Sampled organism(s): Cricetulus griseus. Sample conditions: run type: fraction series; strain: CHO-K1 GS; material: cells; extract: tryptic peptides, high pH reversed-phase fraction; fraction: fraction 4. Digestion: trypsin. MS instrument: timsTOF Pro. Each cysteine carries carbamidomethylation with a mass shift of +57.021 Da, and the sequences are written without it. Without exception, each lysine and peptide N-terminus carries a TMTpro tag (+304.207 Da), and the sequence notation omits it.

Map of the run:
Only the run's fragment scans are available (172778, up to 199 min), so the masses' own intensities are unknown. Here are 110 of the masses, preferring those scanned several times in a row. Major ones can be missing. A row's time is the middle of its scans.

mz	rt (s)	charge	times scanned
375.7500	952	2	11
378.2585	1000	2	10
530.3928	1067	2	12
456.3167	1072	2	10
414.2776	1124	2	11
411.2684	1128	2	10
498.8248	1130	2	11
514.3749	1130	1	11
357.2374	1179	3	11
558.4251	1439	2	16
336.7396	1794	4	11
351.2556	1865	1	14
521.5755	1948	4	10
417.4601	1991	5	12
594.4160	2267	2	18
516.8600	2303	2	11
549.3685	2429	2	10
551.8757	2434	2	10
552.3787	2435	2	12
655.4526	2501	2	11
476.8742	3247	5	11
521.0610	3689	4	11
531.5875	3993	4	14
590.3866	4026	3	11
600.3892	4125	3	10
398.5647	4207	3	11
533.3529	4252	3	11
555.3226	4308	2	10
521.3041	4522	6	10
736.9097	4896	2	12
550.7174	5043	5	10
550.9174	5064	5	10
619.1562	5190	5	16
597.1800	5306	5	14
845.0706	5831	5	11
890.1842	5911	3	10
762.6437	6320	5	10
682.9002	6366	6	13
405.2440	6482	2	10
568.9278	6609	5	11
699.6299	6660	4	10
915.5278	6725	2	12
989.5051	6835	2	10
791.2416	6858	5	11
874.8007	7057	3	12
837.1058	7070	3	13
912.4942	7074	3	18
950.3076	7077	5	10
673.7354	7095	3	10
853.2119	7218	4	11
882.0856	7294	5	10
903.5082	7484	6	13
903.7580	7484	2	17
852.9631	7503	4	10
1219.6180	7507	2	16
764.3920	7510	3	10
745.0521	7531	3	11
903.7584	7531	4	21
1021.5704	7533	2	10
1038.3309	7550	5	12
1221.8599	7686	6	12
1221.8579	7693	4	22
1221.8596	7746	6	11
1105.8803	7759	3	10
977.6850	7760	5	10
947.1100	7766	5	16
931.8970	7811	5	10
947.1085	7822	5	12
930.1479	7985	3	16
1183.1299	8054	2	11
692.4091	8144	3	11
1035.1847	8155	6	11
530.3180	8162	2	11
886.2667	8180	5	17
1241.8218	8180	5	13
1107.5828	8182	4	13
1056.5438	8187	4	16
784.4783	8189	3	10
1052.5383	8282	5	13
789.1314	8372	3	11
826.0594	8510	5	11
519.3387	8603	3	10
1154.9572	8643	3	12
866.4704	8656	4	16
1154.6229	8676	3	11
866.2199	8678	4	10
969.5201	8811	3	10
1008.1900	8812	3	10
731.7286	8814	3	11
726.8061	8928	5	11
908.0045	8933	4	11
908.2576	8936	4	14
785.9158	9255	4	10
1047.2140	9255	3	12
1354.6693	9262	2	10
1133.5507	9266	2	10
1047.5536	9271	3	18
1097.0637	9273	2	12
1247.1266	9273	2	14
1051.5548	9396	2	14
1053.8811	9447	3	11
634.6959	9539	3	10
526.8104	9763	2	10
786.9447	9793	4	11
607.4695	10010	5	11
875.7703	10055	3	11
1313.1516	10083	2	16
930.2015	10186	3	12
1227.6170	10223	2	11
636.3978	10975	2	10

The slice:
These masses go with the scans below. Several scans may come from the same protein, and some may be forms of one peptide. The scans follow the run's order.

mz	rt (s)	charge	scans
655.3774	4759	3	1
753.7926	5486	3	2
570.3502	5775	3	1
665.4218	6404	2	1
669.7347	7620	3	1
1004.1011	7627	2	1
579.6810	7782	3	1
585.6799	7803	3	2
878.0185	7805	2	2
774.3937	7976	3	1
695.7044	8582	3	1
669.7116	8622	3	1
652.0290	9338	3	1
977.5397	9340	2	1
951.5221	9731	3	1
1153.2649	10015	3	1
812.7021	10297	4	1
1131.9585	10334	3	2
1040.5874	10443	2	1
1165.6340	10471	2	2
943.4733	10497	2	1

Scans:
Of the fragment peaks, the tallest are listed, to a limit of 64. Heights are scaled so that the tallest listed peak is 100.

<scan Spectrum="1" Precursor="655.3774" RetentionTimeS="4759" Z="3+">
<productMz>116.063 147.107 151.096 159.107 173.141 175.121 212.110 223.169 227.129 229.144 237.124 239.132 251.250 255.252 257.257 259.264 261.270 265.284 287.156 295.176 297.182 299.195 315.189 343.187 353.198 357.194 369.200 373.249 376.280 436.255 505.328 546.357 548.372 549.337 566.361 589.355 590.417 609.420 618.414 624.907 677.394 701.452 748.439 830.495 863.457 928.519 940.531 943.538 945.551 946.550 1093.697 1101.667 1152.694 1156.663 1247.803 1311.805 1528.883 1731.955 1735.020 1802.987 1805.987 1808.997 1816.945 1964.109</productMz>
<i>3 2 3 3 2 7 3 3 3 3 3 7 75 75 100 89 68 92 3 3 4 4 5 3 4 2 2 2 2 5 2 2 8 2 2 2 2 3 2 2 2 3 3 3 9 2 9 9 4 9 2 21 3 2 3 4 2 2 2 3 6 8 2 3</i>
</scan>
Peptide: MLQADPNKVSPR - 90%
Protein: RNA-splicing ligase RtcB homolog (Rtcb, A0A061IPK2)
Identified fragments:
m/z 175.12: y1+
m/z 436.26: b1+
m/z 549.34: b2+
m/z 677.39: b3+
m/z 748.44: b4+
m/z 863.46: b5+
m/z 1101.67: y7+
m/z 1528.88: y11+

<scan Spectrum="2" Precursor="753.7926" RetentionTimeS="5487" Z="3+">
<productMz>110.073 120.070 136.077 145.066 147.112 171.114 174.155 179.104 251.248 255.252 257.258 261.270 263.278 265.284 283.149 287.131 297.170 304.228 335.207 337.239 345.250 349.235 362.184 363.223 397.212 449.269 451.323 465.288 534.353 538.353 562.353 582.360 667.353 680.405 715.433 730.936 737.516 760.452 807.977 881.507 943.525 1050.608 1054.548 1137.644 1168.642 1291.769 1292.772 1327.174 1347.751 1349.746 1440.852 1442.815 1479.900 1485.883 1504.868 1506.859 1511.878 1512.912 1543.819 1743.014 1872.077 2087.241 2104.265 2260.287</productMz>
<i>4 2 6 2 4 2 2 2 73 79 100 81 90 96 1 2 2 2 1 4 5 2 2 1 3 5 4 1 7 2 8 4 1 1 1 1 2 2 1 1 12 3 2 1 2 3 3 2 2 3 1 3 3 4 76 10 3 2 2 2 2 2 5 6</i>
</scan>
Peptide: none found

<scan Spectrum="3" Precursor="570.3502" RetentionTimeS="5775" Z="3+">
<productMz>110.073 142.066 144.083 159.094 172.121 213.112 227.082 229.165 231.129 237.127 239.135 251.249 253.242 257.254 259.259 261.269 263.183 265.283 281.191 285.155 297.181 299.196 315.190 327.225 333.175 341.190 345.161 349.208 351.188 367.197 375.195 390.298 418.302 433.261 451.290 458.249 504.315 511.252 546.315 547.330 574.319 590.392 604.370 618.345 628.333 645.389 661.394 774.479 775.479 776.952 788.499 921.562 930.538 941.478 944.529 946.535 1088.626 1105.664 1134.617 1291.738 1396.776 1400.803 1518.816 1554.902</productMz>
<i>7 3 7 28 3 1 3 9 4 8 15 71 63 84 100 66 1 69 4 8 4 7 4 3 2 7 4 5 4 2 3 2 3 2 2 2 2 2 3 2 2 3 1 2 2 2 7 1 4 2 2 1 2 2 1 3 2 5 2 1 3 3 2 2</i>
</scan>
Peptide: LWGLEAQKR - 90%
Protein: SUMO-activating enzyme subunit 1 (A0A8C2MAB7)
Identified fragments:
m/z 159.09: imm. W
m/z 390.30: a1+
m/z 418.30: b1+
m/z 590.39: y2-NH3+
m/z 604.37: b2+
m/z 661.39: b3+
m/z 774.48: b4+
m/z 788.50: y4-H2O+
m/z 1088.63: y7-NH3+
m/z 1105.66: y7+
m/z 1291.74: y8+

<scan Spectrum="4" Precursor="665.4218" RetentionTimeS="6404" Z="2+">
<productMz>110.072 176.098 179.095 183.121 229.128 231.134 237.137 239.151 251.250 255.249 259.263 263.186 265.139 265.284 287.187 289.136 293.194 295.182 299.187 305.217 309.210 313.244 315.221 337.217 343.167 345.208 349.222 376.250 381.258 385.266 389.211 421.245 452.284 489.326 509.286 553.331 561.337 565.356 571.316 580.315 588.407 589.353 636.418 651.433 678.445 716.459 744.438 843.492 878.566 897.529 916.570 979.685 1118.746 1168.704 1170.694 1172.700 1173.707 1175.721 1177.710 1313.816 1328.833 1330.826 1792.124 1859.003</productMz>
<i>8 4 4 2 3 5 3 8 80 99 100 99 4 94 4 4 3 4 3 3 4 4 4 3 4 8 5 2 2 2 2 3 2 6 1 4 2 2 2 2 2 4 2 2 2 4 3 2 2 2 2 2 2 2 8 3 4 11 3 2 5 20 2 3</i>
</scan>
Peptide: FTVLGGK - 90%
Protein: ATP-dependent zinc metalloprotease YME1L1 (Yme1l1, A0A9J7FM77)
Identified fragments:
m/z 305.22: tag ion
m/z 452.28: b1+
m/z 553.33: b2+
m/z 565.36: y3+
m/z 678.45: y4+
m/z 878.57: y6+

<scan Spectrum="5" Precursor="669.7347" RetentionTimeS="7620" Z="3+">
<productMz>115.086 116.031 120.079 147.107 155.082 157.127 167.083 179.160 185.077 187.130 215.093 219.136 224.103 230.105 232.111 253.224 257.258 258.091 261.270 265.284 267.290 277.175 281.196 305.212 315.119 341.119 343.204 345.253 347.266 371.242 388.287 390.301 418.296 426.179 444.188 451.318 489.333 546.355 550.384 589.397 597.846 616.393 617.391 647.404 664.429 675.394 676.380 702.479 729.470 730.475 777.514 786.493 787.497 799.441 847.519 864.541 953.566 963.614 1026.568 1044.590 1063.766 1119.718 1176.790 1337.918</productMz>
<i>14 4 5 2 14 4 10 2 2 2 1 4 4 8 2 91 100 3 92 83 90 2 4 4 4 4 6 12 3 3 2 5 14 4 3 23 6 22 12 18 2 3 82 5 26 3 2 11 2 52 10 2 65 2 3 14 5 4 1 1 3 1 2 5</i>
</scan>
Peptide: IAGAIGPCVSLNVK - 99%
Protein: Protein transport protein SEC23 (Sec23b, A0A3L7HE66)
Identified fragments:
m/z 305.21: tag ion
m/z 390.30: a1+
m/z 418.30: b1+
m/z 444.19: PCVS internal
m/z 451.32: y1+
m/z 489.33: b2+
m/z 546.36: b3+
m/z 550.38: y2+
m/z 589.40: a4+
m/z 617.39: b4+
m/z 647.40: y3-NH3+
m/z 664.43: y3+
m/z 702.48: a5+
m/z 730.48: b5+
m/z 777.51: y4+
m/z 787.50: b6+
m/z 847.52: y5-NH3+
m/z 864.54: y5+
m/z 963.61: y6+
m/z 1026.57: b8-H2O+

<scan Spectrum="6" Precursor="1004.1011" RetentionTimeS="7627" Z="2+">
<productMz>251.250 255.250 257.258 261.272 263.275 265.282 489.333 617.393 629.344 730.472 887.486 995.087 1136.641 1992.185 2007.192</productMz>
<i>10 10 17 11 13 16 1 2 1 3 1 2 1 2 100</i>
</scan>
The same neutral mass as scan 5, at another charge and at about the same time. The peaks in common include scan 5's b2+, b4+ and b5+.
Peptide: IAGAIGPCVSLNVK - 60%
Protein: Protein transport protein SEC23 (Sec23b, A0A3L7HE66), if the peptide is right
Identified fragments:
m/z 489.33: b2+
m/z 617.39: b4+
m/z 730.47: b5+
m/z 995.09: prec-H2O++
m/z 2007.19: prec+

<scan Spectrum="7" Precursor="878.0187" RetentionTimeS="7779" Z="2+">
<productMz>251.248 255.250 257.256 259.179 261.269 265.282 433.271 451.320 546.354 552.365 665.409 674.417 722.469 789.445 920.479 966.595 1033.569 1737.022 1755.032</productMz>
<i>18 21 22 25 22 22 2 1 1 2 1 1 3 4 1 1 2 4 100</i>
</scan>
Peptide: QIQDMLGLTK - 90%
Protein: Protein transport protein SEC23 (Sec23b, A0A3L7HE66)
Identified fragments:
m/z 433.27: b1+
m/z 451.32: y1+
m/z 546.35: b2+
m/z 552.37: y2+
m/z 674.42: b3+
m/z 722.47: y4+
m/z 789.45: b4+
m/z 920.48: b5+
m/z 966.60: y6+
m/z 1033.57: b6+
m/z 1755.03: prec+

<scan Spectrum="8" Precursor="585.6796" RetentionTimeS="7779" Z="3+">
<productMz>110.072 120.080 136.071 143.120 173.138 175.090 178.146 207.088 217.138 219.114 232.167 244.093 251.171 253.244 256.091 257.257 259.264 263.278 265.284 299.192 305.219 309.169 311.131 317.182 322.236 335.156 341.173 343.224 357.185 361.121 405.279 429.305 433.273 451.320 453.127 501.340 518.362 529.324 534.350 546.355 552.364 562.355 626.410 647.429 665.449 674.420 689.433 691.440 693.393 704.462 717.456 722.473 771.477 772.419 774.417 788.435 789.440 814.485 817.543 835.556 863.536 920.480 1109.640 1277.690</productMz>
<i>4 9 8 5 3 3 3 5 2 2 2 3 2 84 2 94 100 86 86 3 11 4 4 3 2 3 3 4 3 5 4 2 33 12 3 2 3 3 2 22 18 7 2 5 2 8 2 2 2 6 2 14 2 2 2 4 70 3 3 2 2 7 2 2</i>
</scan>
Same neutral mass as scan 7, at another charge and at about the same time. Shared peaks include that scan's b1+, b2+, b3+, b4+, b5+, y1+, y2+ and y4+.
Peptide: QIQDMLGLTK - 99%
Protein: Protein transport protein SEC23 (Sec23b, A0A3L7HE66)
Identified fragments:
m/z 405.28: a1+
m/z 433.27: b1+
m/z 451.32: y1+
m/z 518.36: a2+
m/z 529.32: b2-NH3+
m/z 534.35: y2-H2O+
m/z 546.36: b2+
m/z 552.36: y2+
m/z 665.45: y3+
m/z 674.42: b3+
m/z 704.46: y4-H2O+
m/z 722.47: y4+
m/z 772.42: b4-NH3+
m/z 789.44: b4+
m/z 817.54: y5-H2O+
m/z 835.56: y5+
m/z 920.48: b5+

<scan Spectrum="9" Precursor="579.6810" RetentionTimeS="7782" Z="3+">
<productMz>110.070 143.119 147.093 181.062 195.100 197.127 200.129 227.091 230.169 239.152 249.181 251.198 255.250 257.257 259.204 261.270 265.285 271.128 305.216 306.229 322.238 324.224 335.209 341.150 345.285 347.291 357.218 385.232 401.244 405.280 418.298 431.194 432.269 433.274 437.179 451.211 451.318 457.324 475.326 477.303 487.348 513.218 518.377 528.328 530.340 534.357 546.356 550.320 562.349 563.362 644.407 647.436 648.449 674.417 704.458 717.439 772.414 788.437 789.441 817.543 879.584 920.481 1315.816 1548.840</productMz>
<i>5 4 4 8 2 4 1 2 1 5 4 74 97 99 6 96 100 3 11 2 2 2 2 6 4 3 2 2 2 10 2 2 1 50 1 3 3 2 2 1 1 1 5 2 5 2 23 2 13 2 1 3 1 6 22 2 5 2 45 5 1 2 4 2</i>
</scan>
Against scan 8, the neutral mass is about 18.00 Da lighter. Shared peaks include that scan's b1+, b2+, b3+, b4+, b5+ and y1+. Shifted by that mass: scan 8's y2+ to 534.36, y5+ to 817.54.
Peptide: QIQDMLGLT[Dehydrated]K - 85%
Protein: Protein transport protein SEC23 (Sec23b, A0A3L7HE66)
Identified fragments:
m/z 305.22: tag ion
m/z 324.22: y3++
m/z 405.28: a1+
m/z 433.27: b1+
m/z 451.32: y1+
m/z 534.36: y2+
m/z 546.36: b2+
m/z 647.44: y3+
m/z 674.42: b3+
m/z 704.46: y4+
m/z 772.41: b4-NH3+
m/z 789.44: b4+
m/z 817.54: y5+
m/z 920.48: b5+

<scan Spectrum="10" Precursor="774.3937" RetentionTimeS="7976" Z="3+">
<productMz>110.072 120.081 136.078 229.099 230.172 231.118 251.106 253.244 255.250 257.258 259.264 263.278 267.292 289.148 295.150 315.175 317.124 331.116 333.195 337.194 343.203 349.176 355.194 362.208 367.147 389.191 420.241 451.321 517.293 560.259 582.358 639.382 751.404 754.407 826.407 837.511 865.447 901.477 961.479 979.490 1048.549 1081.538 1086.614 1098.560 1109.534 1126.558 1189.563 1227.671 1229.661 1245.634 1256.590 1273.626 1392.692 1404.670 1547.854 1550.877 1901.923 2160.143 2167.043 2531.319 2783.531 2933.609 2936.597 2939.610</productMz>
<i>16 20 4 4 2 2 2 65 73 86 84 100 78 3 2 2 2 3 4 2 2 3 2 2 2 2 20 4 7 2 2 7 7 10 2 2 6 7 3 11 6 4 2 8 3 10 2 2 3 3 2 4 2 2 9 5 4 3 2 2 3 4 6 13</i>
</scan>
Peptide: DPPHNNFFFFDGMK - 99%
Protein: SUMO-activating enzyme subunit 1 (A0A8C2MAB7)
Identified fragments:
m/z 110.07: imm. H
m/z 120.08: imm. F
m/z 420.24: b1+
m/z 451.32: y1+
m/z 517.29: b2+
m/z 582.36: y2+
m/z 639.38: y3+
m/z 751.40: b4+
m/z 754.41: y4+
m/z 865.45: b5+
m/z 901.48: y5+
m/z 961.48: b6-H2O+
m/z 979.49: b6+
m/z 1048.55: y6+
m/z 1098.56: a7+
m/z 1109.53: b7-NH3+
m/z 1126.56: b7+
m/z 1245.63: a8+
m/z 1256.59: b8-NH3+
m/z 1273.63: b8+
m/z 1901.92: y13+

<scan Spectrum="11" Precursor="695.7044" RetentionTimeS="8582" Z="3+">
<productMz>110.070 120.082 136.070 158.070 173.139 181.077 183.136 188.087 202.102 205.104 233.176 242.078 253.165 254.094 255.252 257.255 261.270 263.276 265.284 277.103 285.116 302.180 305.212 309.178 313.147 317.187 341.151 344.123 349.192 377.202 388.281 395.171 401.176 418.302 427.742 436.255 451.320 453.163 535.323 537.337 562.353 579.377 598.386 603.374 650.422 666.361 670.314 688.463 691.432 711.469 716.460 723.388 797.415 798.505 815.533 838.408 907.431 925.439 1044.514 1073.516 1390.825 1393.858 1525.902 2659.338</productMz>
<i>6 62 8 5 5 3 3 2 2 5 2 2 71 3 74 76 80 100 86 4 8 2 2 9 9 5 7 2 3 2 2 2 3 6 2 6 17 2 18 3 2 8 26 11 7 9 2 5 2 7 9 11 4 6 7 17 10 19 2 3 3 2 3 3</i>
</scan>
Peptide: MVMGDSFNTSLFK - 99%
Protein: Protein transport protein SEC23 (Sec23b, A0A3L7HE66)
Identified fragments:
m/z 120.08: imm. F
m/z 305.21: tag ion
m/z 436.26: b1+
m/z 451.32: y1+
m/z 535.32: b2+
m/z 598.39: y2+
m/z 666.36: b3+
m/z 711.47: y3+
m/z 723.39: b4+
m/z 798.51: y4+
m/z 838.41: b5+
m/z 907.43: b6-H2O+
m/z 925.44: b6+

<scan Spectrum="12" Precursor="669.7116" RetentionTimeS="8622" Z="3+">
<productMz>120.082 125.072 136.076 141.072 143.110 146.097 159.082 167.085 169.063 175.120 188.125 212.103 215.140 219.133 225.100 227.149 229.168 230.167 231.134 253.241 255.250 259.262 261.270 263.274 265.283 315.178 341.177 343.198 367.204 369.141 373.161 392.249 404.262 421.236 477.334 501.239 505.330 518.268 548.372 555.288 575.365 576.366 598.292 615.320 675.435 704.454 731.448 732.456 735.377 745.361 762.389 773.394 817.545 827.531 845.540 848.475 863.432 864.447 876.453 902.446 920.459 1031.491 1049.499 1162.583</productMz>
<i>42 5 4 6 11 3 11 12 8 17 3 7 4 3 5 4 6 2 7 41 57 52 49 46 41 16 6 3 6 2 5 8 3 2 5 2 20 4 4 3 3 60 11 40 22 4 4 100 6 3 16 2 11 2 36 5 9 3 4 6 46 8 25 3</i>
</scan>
Peptide: SIAVGLLEGTFPNTGAR - 99%
Protein: Protein transport protein SEC23 (Sec23b, A0A3L7HE66)
Identified fragments:
m/z 120.08: imm. F
m/z 175.12: y1+
m/z 212.10: PN internal
m/z 392.25: b1+
m/z 477.33: a2+
m/z 501.24: y5-NH3+
m/z 505.33: b2+
m/z 518.27: y5+
m/z 548.37: a3+
m/z 576.37: b3+
m/z 598.29: y6-NH3+
m/z 615.32: y6+
m/z 675.44: b4+
m/z 732.46: b5+
m/z 745.36: y7-NH3+
m/z 762.39: y7+
m/z 817.55: a6+
m/z 827.53: b6-H2O+
m/z 845.54: b6+
m/z 863.43: y8+
m/z 902.45: y9-H2O+
m/z 920.46: y9+
m/z 1031.49: y10-H2O+
m/z 1049.50: y10+
m/z 1162.58: y11+

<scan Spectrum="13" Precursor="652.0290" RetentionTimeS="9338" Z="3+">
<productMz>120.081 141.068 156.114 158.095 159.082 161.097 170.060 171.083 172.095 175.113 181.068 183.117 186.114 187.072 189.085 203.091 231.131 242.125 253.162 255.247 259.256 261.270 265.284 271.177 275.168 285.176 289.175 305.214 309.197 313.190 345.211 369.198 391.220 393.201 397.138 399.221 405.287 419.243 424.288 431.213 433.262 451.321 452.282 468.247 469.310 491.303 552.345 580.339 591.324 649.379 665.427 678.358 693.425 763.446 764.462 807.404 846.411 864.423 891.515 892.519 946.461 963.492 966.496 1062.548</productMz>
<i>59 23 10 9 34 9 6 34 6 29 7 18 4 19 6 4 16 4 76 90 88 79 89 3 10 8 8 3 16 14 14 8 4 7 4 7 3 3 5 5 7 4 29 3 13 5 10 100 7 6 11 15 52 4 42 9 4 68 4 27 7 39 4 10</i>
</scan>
Peptide: FQIAQVVGESTAMLR - 99%
Protein: 5'-nucleotidase (Nt5c3b, G3HLV2)
Identified fragments:
m/z 120.08: imm. F
m/z 271.18: y2-NH3+
m/z 305.21: tag ion
m/z 419.24: y3+
m/z 424.29: a1+
m/z 452.28: b1+
m/z 552.35: a2+
m/z 580.34: b2+
m/z 591.32: y5+
m/z 665.43: a3+
m/z 678.36: y6+
m/z 693.43: b3+
m/z 764.46: b4+
m/z 807.40: y7+
m/z 846.41: y8-H2O+
m/z 864.42: y8+
m/z 892.52: b5+
m/z 946.46: y9-NH3+
m/z 963.49: y9+

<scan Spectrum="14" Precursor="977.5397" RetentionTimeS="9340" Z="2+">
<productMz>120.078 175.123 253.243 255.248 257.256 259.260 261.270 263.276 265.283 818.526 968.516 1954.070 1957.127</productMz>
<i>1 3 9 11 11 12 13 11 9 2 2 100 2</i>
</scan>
Peptide: FQIAQVVGESTAMLR - 60%
Protein: 5'-nucleotidase (Nt5c3b, G3HLV2), if the peptide is right
Identified fragments:
m/z 120.08: imm. F
m/z 1954.07: prec+

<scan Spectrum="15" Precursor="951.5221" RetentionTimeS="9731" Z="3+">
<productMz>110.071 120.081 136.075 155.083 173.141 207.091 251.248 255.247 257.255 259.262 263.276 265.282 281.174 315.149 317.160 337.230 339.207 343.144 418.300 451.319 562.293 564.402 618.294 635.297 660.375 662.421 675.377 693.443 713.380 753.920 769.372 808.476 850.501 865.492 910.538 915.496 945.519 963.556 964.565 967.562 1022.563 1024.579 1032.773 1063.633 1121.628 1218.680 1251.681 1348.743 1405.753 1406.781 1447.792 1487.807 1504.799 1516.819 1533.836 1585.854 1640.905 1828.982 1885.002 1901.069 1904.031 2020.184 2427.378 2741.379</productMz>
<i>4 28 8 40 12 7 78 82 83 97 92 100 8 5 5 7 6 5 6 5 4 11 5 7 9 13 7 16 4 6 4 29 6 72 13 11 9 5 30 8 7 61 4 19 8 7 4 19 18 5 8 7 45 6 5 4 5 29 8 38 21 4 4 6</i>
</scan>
Peptide: IMLFTGGPPTQGPGMVVGDELK - 99%
Protein: Protein transport protein SEC23 (Sec23b, A0A3L7HE66)
Identified fragments:
m/z 120.08: imm. F
m/z 343.14: GPGM internal
m/z 418.30: b1+
m/z 451.32: y1+
m/z 564.40: y2+
m/z 662.42: b3+
m/z 693.44: y3+
m/z 808.48: y4+
m/z 865.49: y5+
m/z 910.54: b5+
m/z 945.52: prec-H2O+++
m/z 964.57: y6+
m/z 967.56: b6+
m/z 1024.58: b7+
m/z 1063.63: y7+
m/z 1121.63: b8+
m/z 1218.68: b9+
m/z 1251.68: y9+
m/z 1348.74: y10+
m/z 1405.75: y11+
m/z 1447.79: b11+
m/z 1487.81: b12-NH3+
m/z 1504.80: b12+
m/z 1516.82: y12-NH3+
m/z 1533.84: y12+
m/z 1640.91: b14-H2O+
m/z 1828.98: y15+

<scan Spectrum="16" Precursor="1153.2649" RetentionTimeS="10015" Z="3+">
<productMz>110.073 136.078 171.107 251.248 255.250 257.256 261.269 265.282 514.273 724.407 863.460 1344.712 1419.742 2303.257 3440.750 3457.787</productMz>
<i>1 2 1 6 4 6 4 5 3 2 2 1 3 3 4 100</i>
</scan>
Peptide: ICGLDPTSTLGIYFEVVNQHNAPIPQGGR - 60%
Protein: Protein transport protein SEC23 (Sec23b, A0A3L7HE66), if the peptide is right
Identified fragments:
m/z 110.07: imm. H
m/z 136.08: imm. Y
m/z 514.27: y5+
m/z 724.41: y7+
m/z 863.46: b5+
m/z 1344.71: b10-H2O+
m/z 1419.74: b11+
m/z 3457.79: prec+

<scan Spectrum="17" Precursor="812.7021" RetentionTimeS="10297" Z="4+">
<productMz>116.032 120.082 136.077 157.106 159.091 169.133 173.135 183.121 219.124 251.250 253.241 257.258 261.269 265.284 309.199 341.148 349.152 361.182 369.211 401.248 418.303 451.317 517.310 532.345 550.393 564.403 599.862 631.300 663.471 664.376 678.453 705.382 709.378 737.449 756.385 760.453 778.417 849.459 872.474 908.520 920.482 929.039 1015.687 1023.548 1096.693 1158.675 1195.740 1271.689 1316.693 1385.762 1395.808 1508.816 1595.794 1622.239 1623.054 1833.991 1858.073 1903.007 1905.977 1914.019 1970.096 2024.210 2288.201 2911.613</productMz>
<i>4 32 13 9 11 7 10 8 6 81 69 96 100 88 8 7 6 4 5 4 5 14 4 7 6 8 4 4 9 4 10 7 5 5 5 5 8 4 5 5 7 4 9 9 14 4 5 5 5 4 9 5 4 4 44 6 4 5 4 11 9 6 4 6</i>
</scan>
Peptide: IDMNLTDLLGELQRDPWPVTQGK - 60%
Protein: Protein transport protein SEC23 (Sec23b, A0A3L7HE66), if the peptide is right
Identified fragments:
m/z 159.09: imm. W
m/z 418.30: b1+
m/z 451.32: y1+
m/z 599.86: y8-H2O++
m/z 664.38: b3+
m/z 737.45: y4+
m/z 778.42: b4+
m/z 1316.69: b9-NH3+

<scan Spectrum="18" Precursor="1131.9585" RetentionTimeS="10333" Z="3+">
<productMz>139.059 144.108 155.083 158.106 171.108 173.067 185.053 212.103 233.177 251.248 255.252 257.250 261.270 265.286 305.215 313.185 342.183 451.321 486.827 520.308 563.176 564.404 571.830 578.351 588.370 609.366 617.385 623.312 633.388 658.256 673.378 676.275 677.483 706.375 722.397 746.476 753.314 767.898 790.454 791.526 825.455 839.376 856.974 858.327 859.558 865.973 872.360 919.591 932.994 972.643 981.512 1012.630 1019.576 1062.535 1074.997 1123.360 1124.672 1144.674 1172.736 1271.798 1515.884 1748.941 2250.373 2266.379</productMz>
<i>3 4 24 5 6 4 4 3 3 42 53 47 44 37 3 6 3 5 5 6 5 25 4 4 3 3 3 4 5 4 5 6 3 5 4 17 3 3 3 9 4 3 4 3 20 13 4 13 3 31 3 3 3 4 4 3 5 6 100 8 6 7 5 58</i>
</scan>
Peptide: TNILLLGDSMGDLTMADGVPGVQNILK - 99%
Protein: 5'-nucleotidase (Nt5c3b, G3HLV2)
Identified fragments:
m/z 305.22: tag ion
m/z 451.32: y1+
m/z 520.31: b2+
m/z 564.40: y2+
m/z 578.35: y8-NH3++
m/z 633.39: b3+
m/z 677.48: y3+
m/z 746.48: b4+
m/z 791.53: y4+
m/z 859.56: b5+
m/z 919.59: y5+
m/z 972.64: b6+
m/z 1012.63: b7-NH3+
m/z 1144.67: b8+
m/z 1172.74: y8+
m/z 1271.80: y9+
m/z 1748.94: b14+

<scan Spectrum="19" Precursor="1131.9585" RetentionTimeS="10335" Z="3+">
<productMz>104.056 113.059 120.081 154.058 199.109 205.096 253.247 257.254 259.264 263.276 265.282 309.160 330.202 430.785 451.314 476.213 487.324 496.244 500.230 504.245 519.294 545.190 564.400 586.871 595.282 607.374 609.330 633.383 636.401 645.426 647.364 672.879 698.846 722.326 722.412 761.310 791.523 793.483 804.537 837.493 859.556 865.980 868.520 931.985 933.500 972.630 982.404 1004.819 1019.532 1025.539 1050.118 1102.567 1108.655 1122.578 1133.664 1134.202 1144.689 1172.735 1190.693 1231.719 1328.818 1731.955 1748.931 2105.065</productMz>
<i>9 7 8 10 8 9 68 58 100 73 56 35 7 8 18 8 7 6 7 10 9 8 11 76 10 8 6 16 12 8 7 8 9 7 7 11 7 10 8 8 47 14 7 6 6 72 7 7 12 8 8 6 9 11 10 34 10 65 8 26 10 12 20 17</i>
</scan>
The same precursor as scan 18 and at about the same time. Shared peaks include scan 18's b5+, b6+, b8+, b14+, y1+, y2+, y4+ and y8+.
Peptide: TNILLLGDSMGDLTMADGVPGVQNILK - 90%
Protein: 5'-nucleotidase (Nt5c3b, G3HLV2)
Identified fragments:
m/z 451.31: y1+
m/z 564.40: y2+
m/z 586.87: y8++
m/z 609.33: PGVQNI internal
m/z 633.38: b3+
m/z 636.40: y9++
m/z 791.52: y4+
m/z 859.56: b5+
m/z 972.63: b6+
m/z 1144.69: b8+
m/z 1172.74: y8+
m/z 1231.72: b9+
m/z 1328.82: y10+
m/z 1748.93: b14+
m/z 2105.07: b18-H2O+

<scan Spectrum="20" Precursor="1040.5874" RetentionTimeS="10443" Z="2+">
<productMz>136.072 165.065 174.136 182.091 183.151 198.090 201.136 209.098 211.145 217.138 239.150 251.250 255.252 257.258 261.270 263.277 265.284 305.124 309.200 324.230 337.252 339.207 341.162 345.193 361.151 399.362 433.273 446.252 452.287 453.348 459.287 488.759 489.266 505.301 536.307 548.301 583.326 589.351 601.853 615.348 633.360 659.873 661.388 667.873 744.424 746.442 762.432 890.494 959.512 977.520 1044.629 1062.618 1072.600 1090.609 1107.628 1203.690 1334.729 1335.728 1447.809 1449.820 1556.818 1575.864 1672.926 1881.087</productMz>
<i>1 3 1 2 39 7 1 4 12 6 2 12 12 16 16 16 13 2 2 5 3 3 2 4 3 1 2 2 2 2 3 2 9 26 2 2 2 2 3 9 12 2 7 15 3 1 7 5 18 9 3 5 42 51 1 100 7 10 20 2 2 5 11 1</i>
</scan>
Peptide: QDLTQSLIMIQPILY - 99%
Protein: Protein transport protein SEC23 (Sec23b, A0A3L7HE66)
Identified fragments:
m/z 183.15: PI-CO internal
m/z 211.15: PI internal
m/z 324.23: PIL internal
m/z 433.27: b1+
m/z 452.29: IQPI internal
m/z 505.30: y4+
m/z 548.30: b2+
m/z 633.36: y5+
m/z 661.39: b3+
m/z 744.42: b4-H2O+
m/z 746.44: y6+
m/z 762.43: b4+
m/z 890.49: b5+
m/z 959.51: b6-H2O+
m/z 977.52: b6+
m/z 1062.62: a7+
m/z 1072.60: b7-H2O+
m/z 1090.61: b7+
m/z 1203.69: b8+
m/z 1334.73: b9+
m/z 1335.73: b9+ iso1
m/z 1447.81: b10+
m/z 1575.86: b11+
m/z 1672.93: b12+
m/z 1881.09: b14-H2O+

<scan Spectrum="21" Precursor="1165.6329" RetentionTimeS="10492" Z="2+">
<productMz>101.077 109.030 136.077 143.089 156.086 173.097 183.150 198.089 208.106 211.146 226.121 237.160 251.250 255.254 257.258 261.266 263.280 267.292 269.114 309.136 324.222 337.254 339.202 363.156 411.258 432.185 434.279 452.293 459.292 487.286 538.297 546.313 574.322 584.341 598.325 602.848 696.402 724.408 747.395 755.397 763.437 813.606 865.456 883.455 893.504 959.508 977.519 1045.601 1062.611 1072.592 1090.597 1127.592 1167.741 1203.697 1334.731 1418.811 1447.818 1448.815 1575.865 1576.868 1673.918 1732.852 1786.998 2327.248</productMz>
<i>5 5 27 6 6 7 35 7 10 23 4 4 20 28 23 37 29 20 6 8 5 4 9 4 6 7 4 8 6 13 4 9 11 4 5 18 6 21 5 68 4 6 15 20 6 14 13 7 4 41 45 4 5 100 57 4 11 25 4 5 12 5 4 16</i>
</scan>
Compared with scan 20, the neutral mass is about 250.09 Da heavier. Shared peaks include that scan's b6+, b7+, b8+, b9+, b10+ and b11+. Shifted by that mass: scan 20's y4+ to 755.40 (y6+ here), y5+ to 883.46 (y7+ here).
Peptide: QDLTQSLIMIQPILYSY - 99%
Protein: Protein transport protein SEC23 (Sec23b, A0A3L7HE66)
Identified fragments:
m/z 136.08: imm. Y
m/z 183.15: PI-CO internal
m/z 211.15: PI internal
m/z 269.11: y2+
m/z 339.20: IQP internal
m/z 432.19: y3+
m/z 574.32: PILYS internal
m/z 755.40: y6+
m/z 865.46: y7-H2O+
m/z 883.46: y7+
m/z 959.51: b6-H2O+
m/z 977.52: b6+
m/z 1062.61: a7+
m/z 1072.59: b7-H2O+
m/z 1090.60: b7+
m/z 1127.59: y9+
m/z 1203.70: b8+
m/z 1334.73: b9+
m/z 1447.82: b10+
m/z 1575.87: b11+
m/z 1576.87: b11+ iso1

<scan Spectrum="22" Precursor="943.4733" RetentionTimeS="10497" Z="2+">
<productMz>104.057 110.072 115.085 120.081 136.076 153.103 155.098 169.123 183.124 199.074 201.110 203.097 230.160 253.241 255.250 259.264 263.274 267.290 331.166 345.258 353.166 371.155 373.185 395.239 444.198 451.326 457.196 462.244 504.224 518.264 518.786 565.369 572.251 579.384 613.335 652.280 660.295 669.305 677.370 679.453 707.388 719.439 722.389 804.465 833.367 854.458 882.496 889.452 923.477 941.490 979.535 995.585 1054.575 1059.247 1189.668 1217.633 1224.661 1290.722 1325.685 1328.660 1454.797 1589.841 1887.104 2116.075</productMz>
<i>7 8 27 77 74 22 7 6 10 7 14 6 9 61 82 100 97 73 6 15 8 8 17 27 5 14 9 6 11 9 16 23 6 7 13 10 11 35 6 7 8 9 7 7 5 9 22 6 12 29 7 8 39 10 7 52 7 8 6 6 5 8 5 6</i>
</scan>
Peptide: LSDSFSLYPQFMF - 99%
Protein: Protein transport protein SEC23 (Sec23b, A0A3L7HE66)
Identified fragments:
m/z 120.08: imm. F
m/z 136.08: imm. Y
m/z 373.19: PQF internal
m/z 444.20: y3+
m/z 504.22: PQFM internal
m/z 572.25: y4+
m/z 652.28: y5-NH3+
m/z 669.31: y5+
m/z 707.39: b4+
m/z 854.46: b5+
m/z 923.48: b6-H2O+
m/z 941.49: b6+
m/z 1054.58: b7+
m/z 1217.63: b8+

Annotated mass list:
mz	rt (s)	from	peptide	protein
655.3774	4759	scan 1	MLQADPNKVSPR	Rtcb
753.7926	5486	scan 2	no label	-
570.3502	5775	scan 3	LWGLEAQKR	SUMO-activating enzyme subunit 1 (A0A8C2MAB7)
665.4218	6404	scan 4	FTVLGGK	Yme1l1
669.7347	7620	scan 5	IAGAIGPCVSLNVK	Sec23b
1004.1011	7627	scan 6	IAGAIGPCVSLNVK (uncertain)	Sec23b, if the peptide is right
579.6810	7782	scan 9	QIQDMLGLT[Dehydrated]K	Sec23b
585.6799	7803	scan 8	QIQDMLGLTK	Sec23b
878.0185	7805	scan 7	QIQDMLGLTK	Sec23b
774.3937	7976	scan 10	DPPHNNFFFFDGMK	SUMO-activating enzyme subunit 1 (A0A8C2MAB7)
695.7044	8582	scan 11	MVMGDSFNTSLFK	Sec23b
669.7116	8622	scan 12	SIAVGLLEGTFPNTGAR	Sec23b
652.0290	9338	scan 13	FQIAQVVGESTAMLR	Nt5c3b
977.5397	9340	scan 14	FQIAQVVGESTAMLR (uncertain)	Nt5c3b, if the peptide is right
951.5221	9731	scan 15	IMLFTGGPPTQGPGMVVGDELK	Sec23b
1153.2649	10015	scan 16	ICGLDPTSTLGIYFEVVNQHNAPIPQGGR (uncertain)	Sec23b, if the peptide is right
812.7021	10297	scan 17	IDMNLTDLLGELQRDPWPVTQGK (uncertain)	Sec23b, if the peptide is right
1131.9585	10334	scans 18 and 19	TNILLLGDSMGDLTMADGVPGVQNILK	Nt5c3b
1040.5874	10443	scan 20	QDLTQSLIMIQPILY	Sec23b
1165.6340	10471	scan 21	QDLTQSLIMIQPILYSY	Sec23b
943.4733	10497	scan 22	LSDSFSLYPQFMF	Sec23b

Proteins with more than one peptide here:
- Scans 3 and 10: 2 peptides of SUMO-activating enzyme subunit 1 (A0A8C2MAB7). These scans cover residues 31-39 and 328-341 of its 352 residues.
- Scans 5, 7, 8, 9, 11, 12, 15, 20, 21 and 22: 8 peptides of Protein transport protein SEC23 (Sec23b, A0A3L7HE66). These scans cover residues 199-208, 271-309, 373-385, 418-431, 572-584 and 612-628 of its 767 residues. Scans 6, 16 and 17 may belong here too.
- Scans 13, 18 and 19: 2 peptides of 5'-nucleotidase (Nt5c3b, G3HLV2). These scans cover residues 121-135 and 223-249 of its 300 residues. Scan 14 may belong here too.